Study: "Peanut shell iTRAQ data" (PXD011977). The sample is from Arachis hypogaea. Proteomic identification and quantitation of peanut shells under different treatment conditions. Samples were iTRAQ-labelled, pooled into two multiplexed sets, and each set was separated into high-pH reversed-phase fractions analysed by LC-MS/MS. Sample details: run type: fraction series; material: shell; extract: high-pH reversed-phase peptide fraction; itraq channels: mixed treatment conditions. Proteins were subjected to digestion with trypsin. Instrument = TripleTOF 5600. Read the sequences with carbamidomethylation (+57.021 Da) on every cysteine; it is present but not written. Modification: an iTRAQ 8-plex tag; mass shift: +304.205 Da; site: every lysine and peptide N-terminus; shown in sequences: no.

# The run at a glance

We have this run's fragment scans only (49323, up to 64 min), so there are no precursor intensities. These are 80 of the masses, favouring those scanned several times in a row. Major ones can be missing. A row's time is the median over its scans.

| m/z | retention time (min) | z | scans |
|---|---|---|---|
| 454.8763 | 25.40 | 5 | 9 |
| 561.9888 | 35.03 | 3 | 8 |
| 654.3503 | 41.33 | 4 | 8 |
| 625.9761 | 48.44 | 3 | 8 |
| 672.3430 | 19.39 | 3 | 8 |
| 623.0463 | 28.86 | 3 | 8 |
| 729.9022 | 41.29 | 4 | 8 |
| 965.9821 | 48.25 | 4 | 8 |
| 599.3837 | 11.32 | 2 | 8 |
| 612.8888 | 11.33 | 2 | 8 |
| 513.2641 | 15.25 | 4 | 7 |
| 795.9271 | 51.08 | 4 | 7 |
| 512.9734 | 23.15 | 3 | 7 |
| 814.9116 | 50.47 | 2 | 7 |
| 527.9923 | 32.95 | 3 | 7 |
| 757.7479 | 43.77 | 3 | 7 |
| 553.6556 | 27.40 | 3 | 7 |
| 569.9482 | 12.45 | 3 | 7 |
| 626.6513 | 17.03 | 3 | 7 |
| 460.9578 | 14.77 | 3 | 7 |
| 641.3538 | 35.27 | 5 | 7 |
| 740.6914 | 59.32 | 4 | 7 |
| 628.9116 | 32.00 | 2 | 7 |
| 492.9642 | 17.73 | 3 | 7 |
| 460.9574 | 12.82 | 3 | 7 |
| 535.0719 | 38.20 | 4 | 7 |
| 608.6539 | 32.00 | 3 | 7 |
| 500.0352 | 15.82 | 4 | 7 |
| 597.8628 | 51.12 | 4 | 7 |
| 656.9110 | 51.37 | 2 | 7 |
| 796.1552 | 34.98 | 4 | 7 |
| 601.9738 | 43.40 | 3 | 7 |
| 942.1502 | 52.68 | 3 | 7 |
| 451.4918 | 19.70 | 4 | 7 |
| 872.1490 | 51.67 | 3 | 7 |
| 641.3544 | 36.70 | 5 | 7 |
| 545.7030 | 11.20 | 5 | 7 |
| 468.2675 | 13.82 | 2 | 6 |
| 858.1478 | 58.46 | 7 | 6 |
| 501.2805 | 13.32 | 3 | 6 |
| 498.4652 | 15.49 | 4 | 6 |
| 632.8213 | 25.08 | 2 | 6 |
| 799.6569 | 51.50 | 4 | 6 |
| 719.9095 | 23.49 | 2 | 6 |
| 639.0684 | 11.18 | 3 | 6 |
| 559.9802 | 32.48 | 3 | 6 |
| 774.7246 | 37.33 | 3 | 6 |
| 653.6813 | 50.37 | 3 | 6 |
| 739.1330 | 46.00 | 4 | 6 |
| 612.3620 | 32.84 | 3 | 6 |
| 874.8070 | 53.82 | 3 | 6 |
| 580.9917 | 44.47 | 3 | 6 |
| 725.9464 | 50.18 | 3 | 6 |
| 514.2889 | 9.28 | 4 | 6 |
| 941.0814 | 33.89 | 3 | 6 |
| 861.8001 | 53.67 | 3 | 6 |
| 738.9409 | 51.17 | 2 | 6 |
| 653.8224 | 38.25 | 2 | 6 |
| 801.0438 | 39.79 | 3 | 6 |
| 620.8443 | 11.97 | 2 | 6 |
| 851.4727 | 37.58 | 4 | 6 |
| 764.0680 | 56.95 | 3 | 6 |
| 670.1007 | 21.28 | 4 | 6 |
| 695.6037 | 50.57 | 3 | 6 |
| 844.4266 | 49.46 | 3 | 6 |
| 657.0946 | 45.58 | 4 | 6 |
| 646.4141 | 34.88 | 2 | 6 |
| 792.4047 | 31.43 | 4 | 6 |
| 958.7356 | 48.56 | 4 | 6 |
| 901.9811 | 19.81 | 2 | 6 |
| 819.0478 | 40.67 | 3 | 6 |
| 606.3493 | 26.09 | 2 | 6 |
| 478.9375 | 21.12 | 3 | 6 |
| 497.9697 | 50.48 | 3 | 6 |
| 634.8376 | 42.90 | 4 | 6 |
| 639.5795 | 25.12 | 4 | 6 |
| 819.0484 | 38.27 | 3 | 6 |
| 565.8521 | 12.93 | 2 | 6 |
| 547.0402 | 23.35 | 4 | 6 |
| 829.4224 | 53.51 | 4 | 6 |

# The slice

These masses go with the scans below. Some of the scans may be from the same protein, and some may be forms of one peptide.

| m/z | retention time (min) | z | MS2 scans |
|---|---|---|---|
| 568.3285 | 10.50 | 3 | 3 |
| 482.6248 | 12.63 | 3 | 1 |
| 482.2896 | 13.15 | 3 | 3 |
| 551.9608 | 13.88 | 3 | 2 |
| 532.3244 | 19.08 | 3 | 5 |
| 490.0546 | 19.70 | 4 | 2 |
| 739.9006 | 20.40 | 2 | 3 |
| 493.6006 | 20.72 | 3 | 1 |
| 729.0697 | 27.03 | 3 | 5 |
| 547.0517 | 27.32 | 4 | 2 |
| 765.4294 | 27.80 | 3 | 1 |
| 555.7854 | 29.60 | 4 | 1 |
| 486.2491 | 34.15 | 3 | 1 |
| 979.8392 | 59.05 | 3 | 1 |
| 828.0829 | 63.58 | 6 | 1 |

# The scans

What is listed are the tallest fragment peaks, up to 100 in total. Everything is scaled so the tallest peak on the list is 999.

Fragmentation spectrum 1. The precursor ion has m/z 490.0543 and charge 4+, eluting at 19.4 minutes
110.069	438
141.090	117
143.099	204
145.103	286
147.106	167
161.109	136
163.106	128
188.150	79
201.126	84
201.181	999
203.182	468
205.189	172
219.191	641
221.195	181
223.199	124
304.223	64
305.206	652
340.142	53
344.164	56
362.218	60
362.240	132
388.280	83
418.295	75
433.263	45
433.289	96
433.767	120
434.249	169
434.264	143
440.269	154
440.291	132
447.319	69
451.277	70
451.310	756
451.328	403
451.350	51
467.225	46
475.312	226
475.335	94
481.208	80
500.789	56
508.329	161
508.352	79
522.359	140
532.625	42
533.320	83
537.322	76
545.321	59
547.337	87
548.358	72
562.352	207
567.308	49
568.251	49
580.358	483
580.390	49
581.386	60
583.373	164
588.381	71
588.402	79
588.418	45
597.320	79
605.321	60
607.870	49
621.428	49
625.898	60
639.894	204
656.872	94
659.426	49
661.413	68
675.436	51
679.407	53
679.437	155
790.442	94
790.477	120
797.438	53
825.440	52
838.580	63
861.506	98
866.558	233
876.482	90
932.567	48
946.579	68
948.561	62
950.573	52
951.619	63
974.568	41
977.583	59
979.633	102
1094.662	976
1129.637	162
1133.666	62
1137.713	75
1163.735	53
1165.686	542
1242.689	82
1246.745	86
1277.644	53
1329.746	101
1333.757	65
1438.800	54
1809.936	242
Interpretation: EKLDALVEK
Assignment confidence: 99%
Protein: Methylenetetrahydrofolate reductase (Ahy_A01g003736, A0A445ETR1)
Explained peaks: 451.31 (y1 +K), 580.36 (y2 +E), 679.44 (y3 +V), 434.25 (b1 +E), 866.56 (b2 +K), 979.63 (b3 +L), 1094.66 (b4 +D), 1165.69 (b5 +A), 639.89 (b6++ +L), 562.35 (y2-H2O), 661.41 (y3-H2O), 537.32 (y7-H2O++)

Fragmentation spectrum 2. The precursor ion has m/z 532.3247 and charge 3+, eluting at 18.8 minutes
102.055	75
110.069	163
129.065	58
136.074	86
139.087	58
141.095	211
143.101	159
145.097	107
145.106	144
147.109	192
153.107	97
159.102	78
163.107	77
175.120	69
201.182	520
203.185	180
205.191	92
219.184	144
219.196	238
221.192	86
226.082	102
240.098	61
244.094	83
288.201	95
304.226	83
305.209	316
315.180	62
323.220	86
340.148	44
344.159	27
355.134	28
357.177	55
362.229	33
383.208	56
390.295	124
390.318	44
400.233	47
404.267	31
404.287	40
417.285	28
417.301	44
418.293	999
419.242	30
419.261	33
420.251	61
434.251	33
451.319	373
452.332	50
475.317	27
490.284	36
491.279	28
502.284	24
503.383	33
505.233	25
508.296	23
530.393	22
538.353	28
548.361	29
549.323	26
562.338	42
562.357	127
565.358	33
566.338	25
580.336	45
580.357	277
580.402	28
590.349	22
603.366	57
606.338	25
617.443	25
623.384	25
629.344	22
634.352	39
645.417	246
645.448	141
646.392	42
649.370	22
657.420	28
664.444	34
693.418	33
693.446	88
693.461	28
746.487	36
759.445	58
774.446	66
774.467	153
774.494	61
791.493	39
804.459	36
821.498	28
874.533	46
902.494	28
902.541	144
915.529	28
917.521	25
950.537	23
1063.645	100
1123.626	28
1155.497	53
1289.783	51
Interpretation: IINEQLEK
Assignment confidence: 99%
Protein: Methylenetetrahydrofolate reductase (Ahy_A01g003736, A0A445ETR1)
Explained peaks: 451.32 (y1 +K), 580.36 (y2 +E), 693.45 (y3 +L), 821.50 (y4 +Q), 950.54 (y5 +E), 418.29 (b1 +I), 645.42 (b3 +IN), 774.47 (b4 +E), 902.54 (b5 +Q), 562.36 (y2-H2O), 804.46 (y4-NH3), 580.34 (y7-H2O++), 390.30 (a1), 503.38 (a2), 357.18 (int(INE)), 102.06 (imm. E), 305.21 (cleaved tag)

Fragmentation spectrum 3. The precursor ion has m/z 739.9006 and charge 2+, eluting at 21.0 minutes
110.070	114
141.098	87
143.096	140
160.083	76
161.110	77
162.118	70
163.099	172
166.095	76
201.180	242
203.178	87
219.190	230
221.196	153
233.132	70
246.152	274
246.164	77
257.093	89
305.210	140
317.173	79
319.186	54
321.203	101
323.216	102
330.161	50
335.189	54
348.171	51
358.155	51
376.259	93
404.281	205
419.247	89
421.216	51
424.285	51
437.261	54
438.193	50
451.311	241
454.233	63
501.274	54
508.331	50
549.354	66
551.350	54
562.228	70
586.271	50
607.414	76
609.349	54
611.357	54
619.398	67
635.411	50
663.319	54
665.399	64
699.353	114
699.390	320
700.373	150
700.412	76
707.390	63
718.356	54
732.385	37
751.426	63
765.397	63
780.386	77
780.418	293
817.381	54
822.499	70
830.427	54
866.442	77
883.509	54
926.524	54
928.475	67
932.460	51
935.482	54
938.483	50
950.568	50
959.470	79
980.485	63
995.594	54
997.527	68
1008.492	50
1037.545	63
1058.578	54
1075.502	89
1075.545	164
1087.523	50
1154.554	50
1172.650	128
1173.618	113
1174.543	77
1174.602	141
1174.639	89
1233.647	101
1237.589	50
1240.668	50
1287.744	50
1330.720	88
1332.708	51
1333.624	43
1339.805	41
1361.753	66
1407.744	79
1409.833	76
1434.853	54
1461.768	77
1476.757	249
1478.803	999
Interpretation: VFNDPQLDAR
Assignment confidence: 90%
Protein: Coatomer subunit gamma (Ahy_A03g016545, A0A445E3K4)
Explained peaks: 246.15 (y2 +AR), 699.39 (y6), 1075.50 (y9 +FND), 404.28 (b1 +V), 551.35 (b2 +F), 665.40 (b3 +N), 780.42 (b4 +D), 1233.65 (b8)

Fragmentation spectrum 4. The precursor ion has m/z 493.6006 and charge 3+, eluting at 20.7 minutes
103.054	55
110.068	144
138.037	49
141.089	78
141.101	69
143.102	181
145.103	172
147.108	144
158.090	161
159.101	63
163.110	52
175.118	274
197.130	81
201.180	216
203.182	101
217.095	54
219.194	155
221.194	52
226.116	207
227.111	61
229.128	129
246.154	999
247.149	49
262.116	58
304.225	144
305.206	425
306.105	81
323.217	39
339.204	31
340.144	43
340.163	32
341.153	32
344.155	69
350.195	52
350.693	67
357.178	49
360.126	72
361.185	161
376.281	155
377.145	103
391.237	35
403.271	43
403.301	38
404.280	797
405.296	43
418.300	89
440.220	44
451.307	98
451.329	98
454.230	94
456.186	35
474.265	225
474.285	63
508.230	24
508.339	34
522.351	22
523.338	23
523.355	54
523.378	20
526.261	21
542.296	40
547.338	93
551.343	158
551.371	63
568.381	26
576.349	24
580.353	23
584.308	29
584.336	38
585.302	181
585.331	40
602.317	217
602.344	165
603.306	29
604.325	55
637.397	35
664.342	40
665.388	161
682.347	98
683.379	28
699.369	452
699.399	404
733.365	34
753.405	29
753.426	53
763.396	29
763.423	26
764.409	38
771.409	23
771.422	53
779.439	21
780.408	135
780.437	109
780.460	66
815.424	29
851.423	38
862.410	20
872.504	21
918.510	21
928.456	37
Same neutral mass as scan 3, at another charge and at about the same time. Recurring here: scan 3's b1, b2, b3, b4 and y2.
Interpretation: VFNDPQLDAR
Assignment confidence: 99%
Protein: Coatomer subunit gamma (Ahy_A03g016545, A0A445E3K4)
Explained peaks: 175.12 (y1 +R), 246.15 (y2 +A), 361.19 (y3 +D), 474.27 (y4 +L), 602.32 (y5 +Q), 699.37 (y6 +P), 350.20 (y6++), 928.46 (y8 +ND), 404.28 (b1 +V), 551.34 (b2 +F), 665.39 (b3 +N), 780.41 (b4 +D), 158.09 (y1-NH3), 229.13 (y2-NH3), 344.16 (y3-NH3), 584.31 (y5-H2O), 585.30 (y5-NH3), 682.35 (y6-NH3), 763.40 (b4-NH3), 376.28 (a1), 523.36 (a2), 637.40 (a3), 226.12 (int(PQ)), 262.12 (int(FN)), 377.15 (int(FND)), 454.23 (int(DPQL))

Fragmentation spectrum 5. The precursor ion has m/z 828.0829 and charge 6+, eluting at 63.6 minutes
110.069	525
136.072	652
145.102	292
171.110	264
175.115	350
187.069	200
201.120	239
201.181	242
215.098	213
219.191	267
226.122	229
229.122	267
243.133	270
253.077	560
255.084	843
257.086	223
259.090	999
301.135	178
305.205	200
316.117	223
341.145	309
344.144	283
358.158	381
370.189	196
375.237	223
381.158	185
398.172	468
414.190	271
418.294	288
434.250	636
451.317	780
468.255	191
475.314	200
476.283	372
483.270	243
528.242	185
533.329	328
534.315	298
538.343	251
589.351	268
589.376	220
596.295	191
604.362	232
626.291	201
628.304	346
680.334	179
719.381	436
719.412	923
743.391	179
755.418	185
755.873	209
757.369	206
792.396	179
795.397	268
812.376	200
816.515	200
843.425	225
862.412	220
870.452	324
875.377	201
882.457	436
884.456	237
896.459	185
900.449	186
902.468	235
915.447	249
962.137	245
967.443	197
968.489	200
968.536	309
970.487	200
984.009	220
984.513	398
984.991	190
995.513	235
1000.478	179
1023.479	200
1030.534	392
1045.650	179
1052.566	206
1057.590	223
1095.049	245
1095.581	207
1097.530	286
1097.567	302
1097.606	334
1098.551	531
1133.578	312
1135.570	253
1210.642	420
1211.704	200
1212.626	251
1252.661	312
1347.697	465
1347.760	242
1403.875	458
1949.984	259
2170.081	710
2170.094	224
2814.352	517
Interpretation: EVADYLGTVHHEFHFTPQDGIDAIEDVIYHIESYELTTVR
Assignment confidence: 99%
Protein: Asparagine synthetase [glutamine-hydrolyzing] (Ahy_B01g051735, A0A445AMV9) (or a close relative)
Explained peaks: 375.24 (y3 +TVR), 476.28 (y4 +T), 589.38 (y5 +L), 968.49 (y8 +SYE), 1097.53 (y9 +E), 1210.64 (y10 +I), 1347.70 (y11 +H), 755.87 (y12++ +Y), 984.01 (y16++), 1133.58 (y19++ +DAI), 434.25 (b1 +E), 533.33 (b2 +V), 604.36 (b3 +A), 719.38 (b4 +D), 882.46 (b5 +Y), 1052.57 (b7 +LG), 1252.66 (b9 +TV), 970.49 (b14++), 843.43 (b19+++), 862.41 (b20+++ +G), 962.14 (b23+++ +IDA), 1949.98 (y16-NH3), 2170.08 (b16-H2O), 341.15 (int(PQD)), 344.14 (int(EDV)), 398.17 (int(PQDG)), 110.07 (imm. H), 984.51 (y16++ isotope)

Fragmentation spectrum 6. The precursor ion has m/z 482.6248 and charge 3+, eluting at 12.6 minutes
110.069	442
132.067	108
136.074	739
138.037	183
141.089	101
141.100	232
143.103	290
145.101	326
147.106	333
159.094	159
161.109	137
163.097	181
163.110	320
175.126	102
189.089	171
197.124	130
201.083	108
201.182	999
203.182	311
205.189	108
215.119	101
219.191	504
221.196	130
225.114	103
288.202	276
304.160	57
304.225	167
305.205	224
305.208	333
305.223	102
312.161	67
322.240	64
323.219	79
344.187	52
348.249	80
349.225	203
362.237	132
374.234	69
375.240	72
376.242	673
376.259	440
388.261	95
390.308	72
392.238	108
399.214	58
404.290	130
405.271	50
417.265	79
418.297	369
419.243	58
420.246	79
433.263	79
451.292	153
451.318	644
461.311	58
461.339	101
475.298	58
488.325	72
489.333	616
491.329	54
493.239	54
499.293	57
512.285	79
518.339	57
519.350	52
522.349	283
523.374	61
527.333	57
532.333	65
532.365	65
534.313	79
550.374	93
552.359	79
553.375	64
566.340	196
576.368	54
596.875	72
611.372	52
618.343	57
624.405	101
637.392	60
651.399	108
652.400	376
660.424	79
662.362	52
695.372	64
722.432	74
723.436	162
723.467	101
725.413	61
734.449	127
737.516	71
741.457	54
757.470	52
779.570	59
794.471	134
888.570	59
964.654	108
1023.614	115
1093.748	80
Interpretation: ALYAAEAK as its M+1 isotope
Assignment confidence: 99%
Protein: Fructose-1,6-bisphosphatase, cytosolic (Ahy_A05g021850, A0A444YX51)
Explained peaks: 451.32 (y1 +K), 522.35 (y2 +A), 651.40 (y3 +E), 722.43 (y4 +A), 489.33 (b2 +AL), 652.40 (b3 +Y), 723.44 (b4 +A), 794.47 (b5 +A), 348.25 (a1), 461.34 (a2), 624.41 (a3), 136.07 (imm. Y)

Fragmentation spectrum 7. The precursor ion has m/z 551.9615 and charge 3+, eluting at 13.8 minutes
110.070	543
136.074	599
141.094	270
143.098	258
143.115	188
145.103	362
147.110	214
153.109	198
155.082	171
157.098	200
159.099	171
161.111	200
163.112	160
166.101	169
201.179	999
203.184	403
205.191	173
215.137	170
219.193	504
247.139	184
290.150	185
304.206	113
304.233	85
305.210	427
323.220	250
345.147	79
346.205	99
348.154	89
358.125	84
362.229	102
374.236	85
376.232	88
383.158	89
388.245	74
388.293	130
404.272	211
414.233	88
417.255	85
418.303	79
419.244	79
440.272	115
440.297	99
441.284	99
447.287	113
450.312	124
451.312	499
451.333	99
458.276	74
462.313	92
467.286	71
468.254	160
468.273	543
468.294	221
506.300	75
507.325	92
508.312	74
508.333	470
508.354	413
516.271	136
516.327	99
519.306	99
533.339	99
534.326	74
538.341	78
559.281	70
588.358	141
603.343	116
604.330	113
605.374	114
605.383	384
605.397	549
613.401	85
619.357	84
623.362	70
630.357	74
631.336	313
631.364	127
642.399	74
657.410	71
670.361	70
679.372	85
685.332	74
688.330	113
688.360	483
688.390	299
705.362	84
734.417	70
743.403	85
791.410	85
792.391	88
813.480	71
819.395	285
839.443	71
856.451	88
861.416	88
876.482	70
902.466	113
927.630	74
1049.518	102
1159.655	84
Interpretation: YYGMTEPGK
Assignment confidence: 90%
Protein: Enoyl reductase (ER) domain-containing protein (Ahy_B03g063593, A0A444ZXU4)
Explained peaks: 451.31 (y1 +K), 508.33 (y2 +G), 605.40 (y3 +P), 734.42 (y4 +E), 468.27 (b1 +Y), 631.34 (b2 +Y), 688.36 (b3 +G), 819.40 (b4 +M), 588.36 (y3-NH3), 670.36 (b3-H2O), 440.27 (a1), 603.34 (a2), 136.07 (imm. Y), 305.21 (cleaved tag)

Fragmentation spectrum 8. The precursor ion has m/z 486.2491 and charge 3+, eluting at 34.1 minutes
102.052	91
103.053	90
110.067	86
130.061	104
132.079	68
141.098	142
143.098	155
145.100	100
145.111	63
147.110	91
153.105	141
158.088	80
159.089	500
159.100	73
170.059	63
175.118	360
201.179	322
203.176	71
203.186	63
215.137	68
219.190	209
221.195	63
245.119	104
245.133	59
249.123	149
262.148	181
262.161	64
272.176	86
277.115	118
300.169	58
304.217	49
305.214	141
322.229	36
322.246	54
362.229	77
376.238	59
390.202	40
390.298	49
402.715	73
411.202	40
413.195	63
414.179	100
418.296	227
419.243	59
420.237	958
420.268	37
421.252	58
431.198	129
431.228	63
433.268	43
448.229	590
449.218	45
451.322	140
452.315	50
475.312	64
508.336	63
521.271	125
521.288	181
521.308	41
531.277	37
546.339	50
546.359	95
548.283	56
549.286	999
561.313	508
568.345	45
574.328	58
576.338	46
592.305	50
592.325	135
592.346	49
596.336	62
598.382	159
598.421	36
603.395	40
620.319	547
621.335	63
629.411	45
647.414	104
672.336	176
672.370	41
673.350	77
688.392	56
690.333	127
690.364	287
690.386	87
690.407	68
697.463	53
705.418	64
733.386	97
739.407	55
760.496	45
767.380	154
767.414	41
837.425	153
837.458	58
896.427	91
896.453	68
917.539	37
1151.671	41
Interpretation: DEAFEIWSR
Assignment confidence: 99%
Protein: Methylenetetrahydrofolate reductase (Ahy_A01g003736, A0A445ETR1)
Explained peaks: 175.12 (y1 +R), 262.15 (y2 +S), 448.23 (y3 +W), 561.31 (y4 +I), 690.36 (y5 +E), 837.43 (y6 +F), 420.24 (b1 +D), 549.29 (b2 +E), 620.32 (b3 +A), 767.38 (b4 +F), 896.43 (b5 +E), 431.20 (y3-NH3), 672.34 (y5-H2O), 531.28 (b2-H2O), 521.29 (a2), 592.33 (a3), 249.12 (int(FE-CO)), 272.18 (int(IW-CO)), 277.12 (int(FE)), 300.17 (int(IW)), 390.20 (int(FEI)), 159.09 (imm. W), 305.21 (cleaved tag)

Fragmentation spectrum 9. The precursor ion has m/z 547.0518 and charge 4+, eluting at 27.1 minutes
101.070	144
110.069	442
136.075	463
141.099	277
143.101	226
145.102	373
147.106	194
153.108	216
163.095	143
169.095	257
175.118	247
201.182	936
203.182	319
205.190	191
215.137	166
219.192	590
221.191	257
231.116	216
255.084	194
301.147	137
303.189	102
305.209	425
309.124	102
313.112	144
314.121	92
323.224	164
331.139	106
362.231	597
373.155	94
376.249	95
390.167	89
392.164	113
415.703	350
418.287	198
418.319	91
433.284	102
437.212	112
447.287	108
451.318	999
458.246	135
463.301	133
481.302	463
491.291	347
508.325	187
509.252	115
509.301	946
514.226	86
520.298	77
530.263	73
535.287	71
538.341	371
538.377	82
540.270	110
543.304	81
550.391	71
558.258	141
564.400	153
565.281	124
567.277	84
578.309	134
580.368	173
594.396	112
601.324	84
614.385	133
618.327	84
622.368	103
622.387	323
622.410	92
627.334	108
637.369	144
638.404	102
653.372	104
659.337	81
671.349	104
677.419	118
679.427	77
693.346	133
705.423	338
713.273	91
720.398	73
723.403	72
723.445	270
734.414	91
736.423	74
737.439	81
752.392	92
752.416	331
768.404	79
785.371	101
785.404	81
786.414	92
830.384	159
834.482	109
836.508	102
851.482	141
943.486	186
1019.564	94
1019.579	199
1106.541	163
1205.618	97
Interpretation: GFLTINSQ(deam)PAVN(deam)GEK
Assignment confidence: 50%
Not ruled out: GFLTINSQPAVN(deam)GEK as its M+1 isotope [25%]; GFLTIN(deam)SQPAVN(deam)GEK [20%]
Protein: Methylenetetrahydrofolate reductase (Ahy_A01g003736, A0A445ETR1)
Explained peaks, taking the likeliest candidate: 451.32 (y1 +K), 580.37 (y2 +E), 752.42 (y4 +N(deam)G), 851.48 (y5 +V), 1019.56 (y7 +PA), 618.33 (y9++ +SQ(deam)), 362.23 (b1 +G), 509.30 (b2 +F), 622.39 (b3 +L), 723.45 (b4 +T), 836.51 (b5 +I), 491.29 (b2-H2O), 705.42 (b4-H2O), 1019.58 (b7-H2O), 481.30 (a2), 594.40 (a3)

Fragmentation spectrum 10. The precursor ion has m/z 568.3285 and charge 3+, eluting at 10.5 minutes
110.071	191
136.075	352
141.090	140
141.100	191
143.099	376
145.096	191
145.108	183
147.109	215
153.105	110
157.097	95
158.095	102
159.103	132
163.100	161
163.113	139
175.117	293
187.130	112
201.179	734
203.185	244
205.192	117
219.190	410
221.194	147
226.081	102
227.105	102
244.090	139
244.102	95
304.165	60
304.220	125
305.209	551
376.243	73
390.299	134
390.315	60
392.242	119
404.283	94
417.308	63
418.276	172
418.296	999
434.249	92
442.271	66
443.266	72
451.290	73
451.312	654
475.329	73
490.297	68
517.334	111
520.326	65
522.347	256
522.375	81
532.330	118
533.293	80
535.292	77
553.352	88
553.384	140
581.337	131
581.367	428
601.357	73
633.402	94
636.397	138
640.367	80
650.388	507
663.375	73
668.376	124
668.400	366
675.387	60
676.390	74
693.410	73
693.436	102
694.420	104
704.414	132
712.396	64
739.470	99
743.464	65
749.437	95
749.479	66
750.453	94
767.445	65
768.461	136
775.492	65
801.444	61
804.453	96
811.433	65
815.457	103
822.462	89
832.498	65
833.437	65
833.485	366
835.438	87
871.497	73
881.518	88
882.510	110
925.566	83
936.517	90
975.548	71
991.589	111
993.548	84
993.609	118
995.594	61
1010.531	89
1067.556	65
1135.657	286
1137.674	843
Interpretation: IYSVNEGNAK
Assignment confidence: 99%
Protein: Fructose-1,6-bisphosphatase, cytosolic (Ahy_A05g021850, A0A444YX51)
Explained peaks: 451.31 (y1 +K), 522.35 (y2 +A), 636.40 (y3 +N), 693.41 (y4 +G), 822.46 (y5 +E), 936.52 (y6 +N), 418.30 (b1 +I), 581.37 (b2 +Y), 668.40 (b3 +S), 881.52 (b5 +VN), 1010.53 (b6 +E), 1067.56 (b7 +G), 676.39 (y4-NH3), 804.45 (y5-H2O), 650.39 (b3-H2O), 749.44 (b4-H2O), 390.30 (a1), 136.08 (imm. Y)

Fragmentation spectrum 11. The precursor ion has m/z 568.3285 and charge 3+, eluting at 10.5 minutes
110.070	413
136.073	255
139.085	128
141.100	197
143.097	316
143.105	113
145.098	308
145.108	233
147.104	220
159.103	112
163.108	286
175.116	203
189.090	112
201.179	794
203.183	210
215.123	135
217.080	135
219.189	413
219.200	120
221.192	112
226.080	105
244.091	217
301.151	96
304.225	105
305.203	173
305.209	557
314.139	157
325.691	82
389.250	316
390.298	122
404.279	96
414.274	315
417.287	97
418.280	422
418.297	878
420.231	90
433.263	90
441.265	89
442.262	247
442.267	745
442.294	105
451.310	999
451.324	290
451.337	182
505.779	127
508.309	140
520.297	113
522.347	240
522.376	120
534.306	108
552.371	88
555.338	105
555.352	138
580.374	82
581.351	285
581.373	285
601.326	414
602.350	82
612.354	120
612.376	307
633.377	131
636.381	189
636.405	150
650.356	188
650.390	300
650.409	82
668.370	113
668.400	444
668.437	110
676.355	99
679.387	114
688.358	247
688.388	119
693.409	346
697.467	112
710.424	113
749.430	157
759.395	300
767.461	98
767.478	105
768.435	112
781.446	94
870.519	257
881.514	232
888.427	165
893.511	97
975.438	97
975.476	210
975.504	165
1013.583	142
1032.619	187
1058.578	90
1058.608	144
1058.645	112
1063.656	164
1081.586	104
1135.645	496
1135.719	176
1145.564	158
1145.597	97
Same precursor as scan 10 and at about the same time. The peaks in common include scan 10's b1, b3, b5, y1, y2, y3 and y4.
Interpretation: IYSVNEGNAK
Assignment confidence: 99%
Protein: Fructose-1,6-bisphosphatase, cytosolic (Ahy_A05g021850, A0A444YX51)
Explained peaks: 451.32 (y1 +K), 522.35 (y2 +A), 636.41 (y3 +N), 693.41 (y4 +G), 418.30 (b1 +I), 581.35 (b2 +Y), 668.40 (b3 +S), 767.46 (b4 +V), 881.51 (b5 +N), 650.39 (b3-H2O), 390.30 (a1), 136.07 (imm. Y)
Likely interfering peptide: HIGLSEASPDTIR (3+), giving 389.25 (y3), 555.35 (b2), 612.38 (b3), 688.36 (y6), 759.40 (y7), 975.48 (y9)

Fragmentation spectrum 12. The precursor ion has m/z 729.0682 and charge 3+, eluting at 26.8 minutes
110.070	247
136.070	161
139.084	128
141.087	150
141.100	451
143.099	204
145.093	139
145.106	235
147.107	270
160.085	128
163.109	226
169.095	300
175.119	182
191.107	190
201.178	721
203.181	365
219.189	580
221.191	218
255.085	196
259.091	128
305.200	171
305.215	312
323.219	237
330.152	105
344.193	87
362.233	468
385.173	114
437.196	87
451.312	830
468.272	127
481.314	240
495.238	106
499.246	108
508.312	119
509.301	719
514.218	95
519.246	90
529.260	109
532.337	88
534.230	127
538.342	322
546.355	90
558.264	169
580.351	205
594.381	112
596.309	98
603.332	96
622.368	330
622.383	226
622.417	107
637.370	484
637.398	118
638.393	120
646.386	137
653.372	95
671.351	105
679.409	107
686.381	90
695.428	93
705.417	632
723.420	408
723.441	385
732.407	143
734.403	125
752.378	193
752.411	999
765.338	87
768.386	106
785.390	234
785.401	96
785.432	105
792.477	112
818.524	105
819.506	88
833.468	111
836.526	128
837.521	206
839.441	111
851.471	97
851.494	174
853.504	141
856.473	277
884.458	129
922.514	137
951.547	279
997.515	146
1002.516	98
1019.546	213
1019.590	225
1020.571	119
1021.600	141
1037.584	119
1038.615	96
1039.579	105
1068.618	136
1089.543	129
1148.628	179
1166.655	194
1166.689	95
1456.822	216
Interpretation: GFLTIN(deam)SQPAVN(deam)GEK
Assignment confidence: 80%
Not ruled out: GFLTINSQ(deam)PAVN(deam)GEK [10%]; GFLTINSQPAVN(deam)GEK as its M+1 isotope [5%]
Protein: Methylenetetrahydrofolate reductase (Ahy_A01g003736, A0A445ETR1)
Explained peaks, taking the likeliest candidate: 451.31 (y1 +K), 580.35 (y2 +E), 637.37 (y3 +G), 752.41 (y4 +N(deam)), 851.47 (y5 +V), 922.51 (y6 +A), 362.23 (b1 +G), 509.30 (b2 +F), 622.38 (b3 +L), 723.44 (b4 +T), 836.53 (b5 +I), 951.55 (b6 +N(deam)), 1166.66 (b8 +SQ), 734.40 (y4-H2O), 833.47 (y5-H2O), 705.42 (b4-H2O), 818.52 (b5-H2O), 1020.57 (b7-H2O), 1148.63 (b8-H2O), 481.31 (a2), 594.38 (a3)

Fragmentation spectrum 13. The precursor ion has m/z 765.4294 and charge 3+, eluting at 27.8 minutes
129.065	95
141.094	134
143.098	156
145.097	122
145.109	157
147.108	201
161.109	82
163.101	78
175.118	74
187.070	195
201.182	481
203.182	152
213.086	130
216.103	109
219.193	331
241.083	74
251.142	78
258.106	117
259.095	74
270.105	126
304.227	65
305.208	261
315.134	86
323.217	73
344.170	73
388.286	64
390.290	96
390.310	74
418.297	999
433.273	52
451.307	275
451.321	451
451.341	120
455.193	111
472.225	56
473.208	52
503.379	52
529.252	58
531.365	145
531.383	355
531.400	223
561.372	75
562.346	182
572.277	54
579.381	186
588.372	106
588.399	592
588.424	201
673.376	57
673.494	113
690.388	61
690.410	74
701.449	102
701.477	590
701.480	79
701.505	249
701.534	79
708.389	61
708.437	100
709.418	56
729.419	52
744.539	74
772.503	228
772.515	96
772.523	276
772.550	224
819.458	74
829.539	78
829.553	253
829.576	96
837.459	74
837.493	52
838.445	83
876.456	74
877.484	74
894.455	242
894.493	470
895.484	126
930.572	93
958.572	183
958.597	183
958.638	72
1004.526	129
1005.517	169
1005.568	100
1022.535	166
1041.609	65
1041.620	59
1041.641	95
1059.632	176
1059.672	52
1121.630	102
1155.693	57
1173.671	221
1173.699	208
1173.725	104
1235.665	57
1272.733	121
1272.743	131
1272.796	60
Interpretation: LIGLAGETNVQGEEQK
Assignment confidence: 65%
Not ruled out: LLGLAGETNVQGEEQK [35%]
Protein: Fructose-1,6-bisphosphatase, cytosolic (Ahy_A05g021850, A0A444YX51)
Explained peaks, taking the likeliest candidate: 451.32 (y1 +K), 579.38 (y2 +Q), 837.46 (y4 +EE), 894.49 (y5 +G), 1022.54 (y6 +Q), 1121.63 (y7 +V), 1235.67 (y8 +N), 418.30 (b1 +L), 531.38 (b2 +I), 588.40 (b3 +G), 701.48 (b4 +L), 772.52 (b5 +A), 829.54 (b6 +G), 958.60 (b7 +E), 1059.63 (b8 +T), 1173.67 (b9 +N), 1272.74 (b10 +V), 562.35 (y2-NH3), 690.41 (y3-H2O), 819.46 (y4-H2O), 876.46 (y5-H2O), 1004.53 (y6-H2O), 1005.52 (y6-NH3), 1041.62 (b8-H2O), 503.38 (a2), 673.49 (a4), 258.11 (int(AGE))

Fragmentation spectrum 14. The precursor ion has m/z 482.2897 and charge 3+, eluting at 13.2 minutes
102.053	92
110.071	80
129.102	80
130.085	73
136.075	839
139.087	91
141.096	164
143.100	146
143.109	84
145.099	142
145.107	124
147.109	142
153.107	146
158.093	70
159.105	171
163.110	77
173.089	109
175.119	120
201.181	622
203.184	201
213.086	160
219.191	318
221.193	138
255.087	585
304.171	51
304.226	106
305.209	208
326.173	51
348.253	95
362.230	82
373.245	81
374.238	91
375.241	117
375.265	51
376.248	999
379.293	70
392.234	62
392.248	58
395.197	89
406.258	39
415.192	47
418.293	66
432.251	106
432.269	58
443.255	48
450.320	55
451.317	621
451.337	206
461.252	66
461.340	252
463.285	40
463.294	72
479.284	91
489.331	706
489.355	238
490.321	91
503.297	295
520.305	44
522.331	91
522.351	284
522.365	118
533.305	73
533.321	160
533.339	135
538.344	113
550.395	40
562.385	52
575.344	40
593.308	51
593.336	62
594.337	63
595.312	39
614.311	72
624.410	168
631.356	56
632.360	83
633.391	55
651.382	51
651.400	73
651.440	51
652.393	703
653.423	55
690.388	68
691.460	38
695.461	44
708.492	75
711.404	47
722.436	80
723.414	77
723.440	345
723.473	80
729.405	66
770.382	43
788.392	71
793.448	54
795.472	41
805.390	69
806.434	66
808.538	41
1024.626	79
Interpretation: ALYAAEAK
Assignment confidence: 99%
Protein: Fructose-1,6-bisphosphatase, cytosolic (Ahy_A05g021850, A0A444YX51)
Explained peaks: 451.32 (y1 +K), 522.35 (y2 +A), 651.40 (y3 +E), 722.44 (y4 +A), 376.25 (b1 +A), 489.33 (b2 +L), 652.39 (b3 +Y), 723.44 (b4 +A), 633.39 (y3-H2O), 348.25 (a1), 461.34 (a2), 624.41 (a3), 136.08 (imm. Y), 305.21 (cleaved tag)

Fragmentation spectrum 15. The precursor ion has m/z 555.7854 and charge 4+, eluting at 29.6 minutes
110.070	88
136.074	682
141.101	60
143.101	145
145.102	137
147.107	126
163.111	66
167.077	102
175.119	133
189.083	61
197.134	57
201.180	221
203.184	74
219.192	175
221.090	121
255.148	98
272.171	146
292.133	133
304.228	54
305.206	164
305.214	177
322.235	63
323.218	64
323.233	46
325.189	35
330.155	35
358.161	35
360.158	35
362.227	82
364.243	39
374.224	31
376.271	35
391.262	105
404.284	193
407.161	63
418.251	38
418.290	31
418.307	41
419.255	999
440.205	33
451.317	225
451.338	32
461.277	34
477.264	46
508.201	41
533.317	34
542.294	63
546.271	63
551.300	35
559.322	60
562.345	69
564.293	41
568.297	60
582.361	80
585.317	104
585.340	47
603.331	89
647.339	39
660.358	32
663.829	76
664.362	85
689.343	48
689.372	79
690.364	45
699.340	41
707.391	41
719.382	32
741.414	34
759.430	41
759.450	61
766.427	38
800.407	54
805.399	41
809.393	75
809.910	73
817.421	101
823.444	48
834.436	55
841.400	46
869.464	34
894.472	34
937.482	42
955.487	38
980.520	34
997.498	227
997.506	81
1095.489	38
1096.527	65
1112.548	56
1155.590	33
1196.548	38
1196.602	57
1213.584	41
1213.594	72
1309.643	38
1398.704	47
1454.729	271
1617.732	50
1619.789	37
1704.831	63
Interpretation: NPSYGALTDYQFMRPR
Assignment confidence: 99%
Protein: Methylenetetrahydrofolate reductase (Ahy_A01g003736, A0A445ETR1)
Explained peaks: 175.12 (y1 +R), 272.17 (y2 +P), 559.32 (y4 +MR), 834.44 (y6 +QF), 997.51 (y7 +Y), 1112.55 (y8 +D), 1213.58 (y9 +T), 663.83 (y10++ +L), 699.34 (y11++ +A), 1454.73 (y12 +G), 809.39 (y13++ +Y), 1704.83 (y14 +S), 419.26 (b1 +N), 603.33 (b3 +PS), 894.47 (b6 +YGA), 255.15 (y2-NH3), 542.29 (y4-NH3), 689.34 (y5-NH3), 817.42 (y6-NH3), 1095.49 (y8-NH3), 1196.55 (y9-NH3), 1309.64 (y10-NH3), 585.34 (b3-H2O), 805.40 (b5-H2O), 391.26 (a1), 221.09 (int(YG)), 508.20 (int(TDYQ)), 136.07 (imm. Y), 305.21 (cleaved tag)

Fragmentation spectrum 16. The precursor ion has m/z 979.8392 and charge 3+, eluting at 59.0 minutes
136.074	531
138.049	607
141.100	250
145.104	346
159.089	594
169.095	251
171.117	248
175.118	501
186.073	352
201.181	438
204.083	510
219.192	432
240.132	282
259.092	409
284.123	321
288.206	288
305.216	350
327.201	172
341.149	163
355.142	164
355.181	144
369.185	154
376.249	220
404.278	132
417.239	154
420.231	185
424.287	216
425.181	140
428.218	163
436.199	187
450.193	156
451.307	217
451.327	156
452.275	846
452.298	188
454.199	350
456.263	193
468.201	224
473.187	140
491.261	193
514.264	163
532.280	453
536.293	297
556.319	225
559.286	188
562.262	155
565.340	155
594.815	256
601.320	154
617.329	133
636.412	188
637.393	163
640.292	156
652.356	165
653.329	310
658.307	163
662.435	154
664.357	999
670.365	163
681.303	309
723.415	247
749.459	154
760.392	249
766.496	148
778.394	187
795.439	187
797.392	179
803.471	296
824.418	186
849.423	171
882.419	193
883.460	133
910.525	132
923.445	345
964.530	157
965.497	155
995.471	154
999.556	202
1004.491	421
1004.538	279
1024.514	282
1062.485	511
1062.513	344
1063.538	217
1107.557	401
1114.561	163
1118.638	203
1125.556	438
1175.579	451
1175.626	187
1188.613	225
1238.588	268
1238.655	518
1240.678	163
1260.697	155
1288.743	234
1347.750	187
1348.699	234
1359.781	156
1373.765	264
Interpretation: FPISYSNAQSWLLTTYLDDELR as its M+1 isotope
Assignment confidence: 80%
Not ruled out: FPISYSN(deam)AQSWLLTTYLDDELR [10%]
Protein: Plastid lipid-associated protein/fibrillin conserved domain-containing protein (Ahy_A04g021162, A0A445DJV5)
Explained peaks, taking the likeliest candidate: 175.12 (y1 +R), 288.21 (y2 +L), 532.28 (y4 +DE), 760.39 (y6 +LD), 923.45 (y7 +Y), 1024.51 (y8 +T), 1125.56 (y9 +T), 1238.66 (y10 +L), 662.44 (b3 +FPI), 749.46 (b4 +S), 999.56 (b6 +YS), 514.26 (y4-H2O), 1107.56 (y9-H2O), 1004.49 (y17-NH3++), 424.29 (a1), 136.07 (imm. Y), 159.09 (imm. W), 305.22 (cleaved tag)

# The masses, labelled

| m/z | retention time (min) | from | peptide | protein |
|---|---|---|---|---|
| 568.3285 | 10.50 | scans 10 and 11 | IYSVNEGNAK | Fructose-1,6-bisphosphatase, cytosolic (A0A444YX51) |
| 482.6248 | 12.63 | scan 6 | ALYAAEAK as its M+1 isotope | Fructose-1,6-bisphosphatase, cytosolic (A0A444YX51) |
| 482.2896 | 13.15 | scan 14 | ALYAAEAK | Fructose-1,6-bisphosphatase, cytosolic (A0A444YX51) |
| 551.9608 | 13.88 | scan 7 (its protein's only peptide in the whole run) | YYGMTEPGK | Enoyl reductase (ER) domain-containing protein (A0A444ZXU4) (rests on one peptide) |
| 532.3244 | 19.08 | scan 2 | IINEQLEK | Methylenetetrahydrofolate reductase (A0A445ETR1) |
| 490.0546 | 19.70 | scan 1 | EKLDALVEK | Methylenetetrahydrofolate reductase (A0A445ETR1) |
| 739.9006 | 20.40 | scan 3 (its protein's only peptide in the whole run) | VFNDPQLDAR | Coatomer subunit gamma (A0A445E3K4) (rests on one peptide) |
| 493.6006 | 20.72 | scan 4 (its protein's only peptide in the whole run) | VFNDPQLDAR | Coatomer subunit gamma (A0A445E3K4) (rests on one peptide) |
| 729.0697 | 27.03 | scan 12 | GFLTIN(deam)SQPAVN(deam)GEK (modification uncertain) | Methylenetetrahydrofolate reductase (A0A445ETR1) |
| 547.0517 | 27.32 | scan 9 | GFLTINSQ(deam)PAVN(deam)GEK (modification uncertain) | Methylenetetrahydrofolate reductase (A0A445ETR1) |
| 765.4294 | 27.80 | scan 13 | LIGLAGETNVQGEEQK (I or L uncertain) | Fructose-1,6-bisphosphatase, cytosolic (A0A444YX51) |
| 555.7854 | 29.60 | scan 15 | NPSYGALTDYQFMRPR | Methylenetetrahydrofolate reductase (A0A445ETR1) |
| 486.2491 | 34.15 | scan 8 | DEAFEIWSR | Methylenetetrahydrofolate reductase (A0A445ETR1) |
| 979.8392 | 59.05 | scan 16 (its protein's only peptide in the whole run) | FPISYSNAQSWLLTTYLDDELR as its M+1 isotope (uncertain) | Plastid lipid-associated protein/fibrillin conserved domain-containing protein (A0A445DJV5) (rests on one peptide) |
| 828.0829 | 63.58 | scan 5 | EVADYLGTVHHEFHFTPQDGIDAIEDVIYHIESYELTTVR | Asparagine synthetase [glutamine-hydrolyzing] (A0A445AMV9) (or a close relative) |

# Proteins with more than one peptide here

- Scans 1, 2, 8, 9, 12 and 15: 5 peptides of Methylenetetrahydrofolate reductase (Ahy_A01g003736, A0A445ETR1). These scans cover residues 361-376, 425-432, 437-451, 479-487 and 543-551 of its 596 residues.
- Scans 6, 10, 11, 13 and 14: 3 peptides of Fructose-1,6-bisphosphatase, cytosolic (Ahy_A05g021850, A0A444YX51). These scans cover residues 59-74, 211-220 and 332-339 of its 339 residues.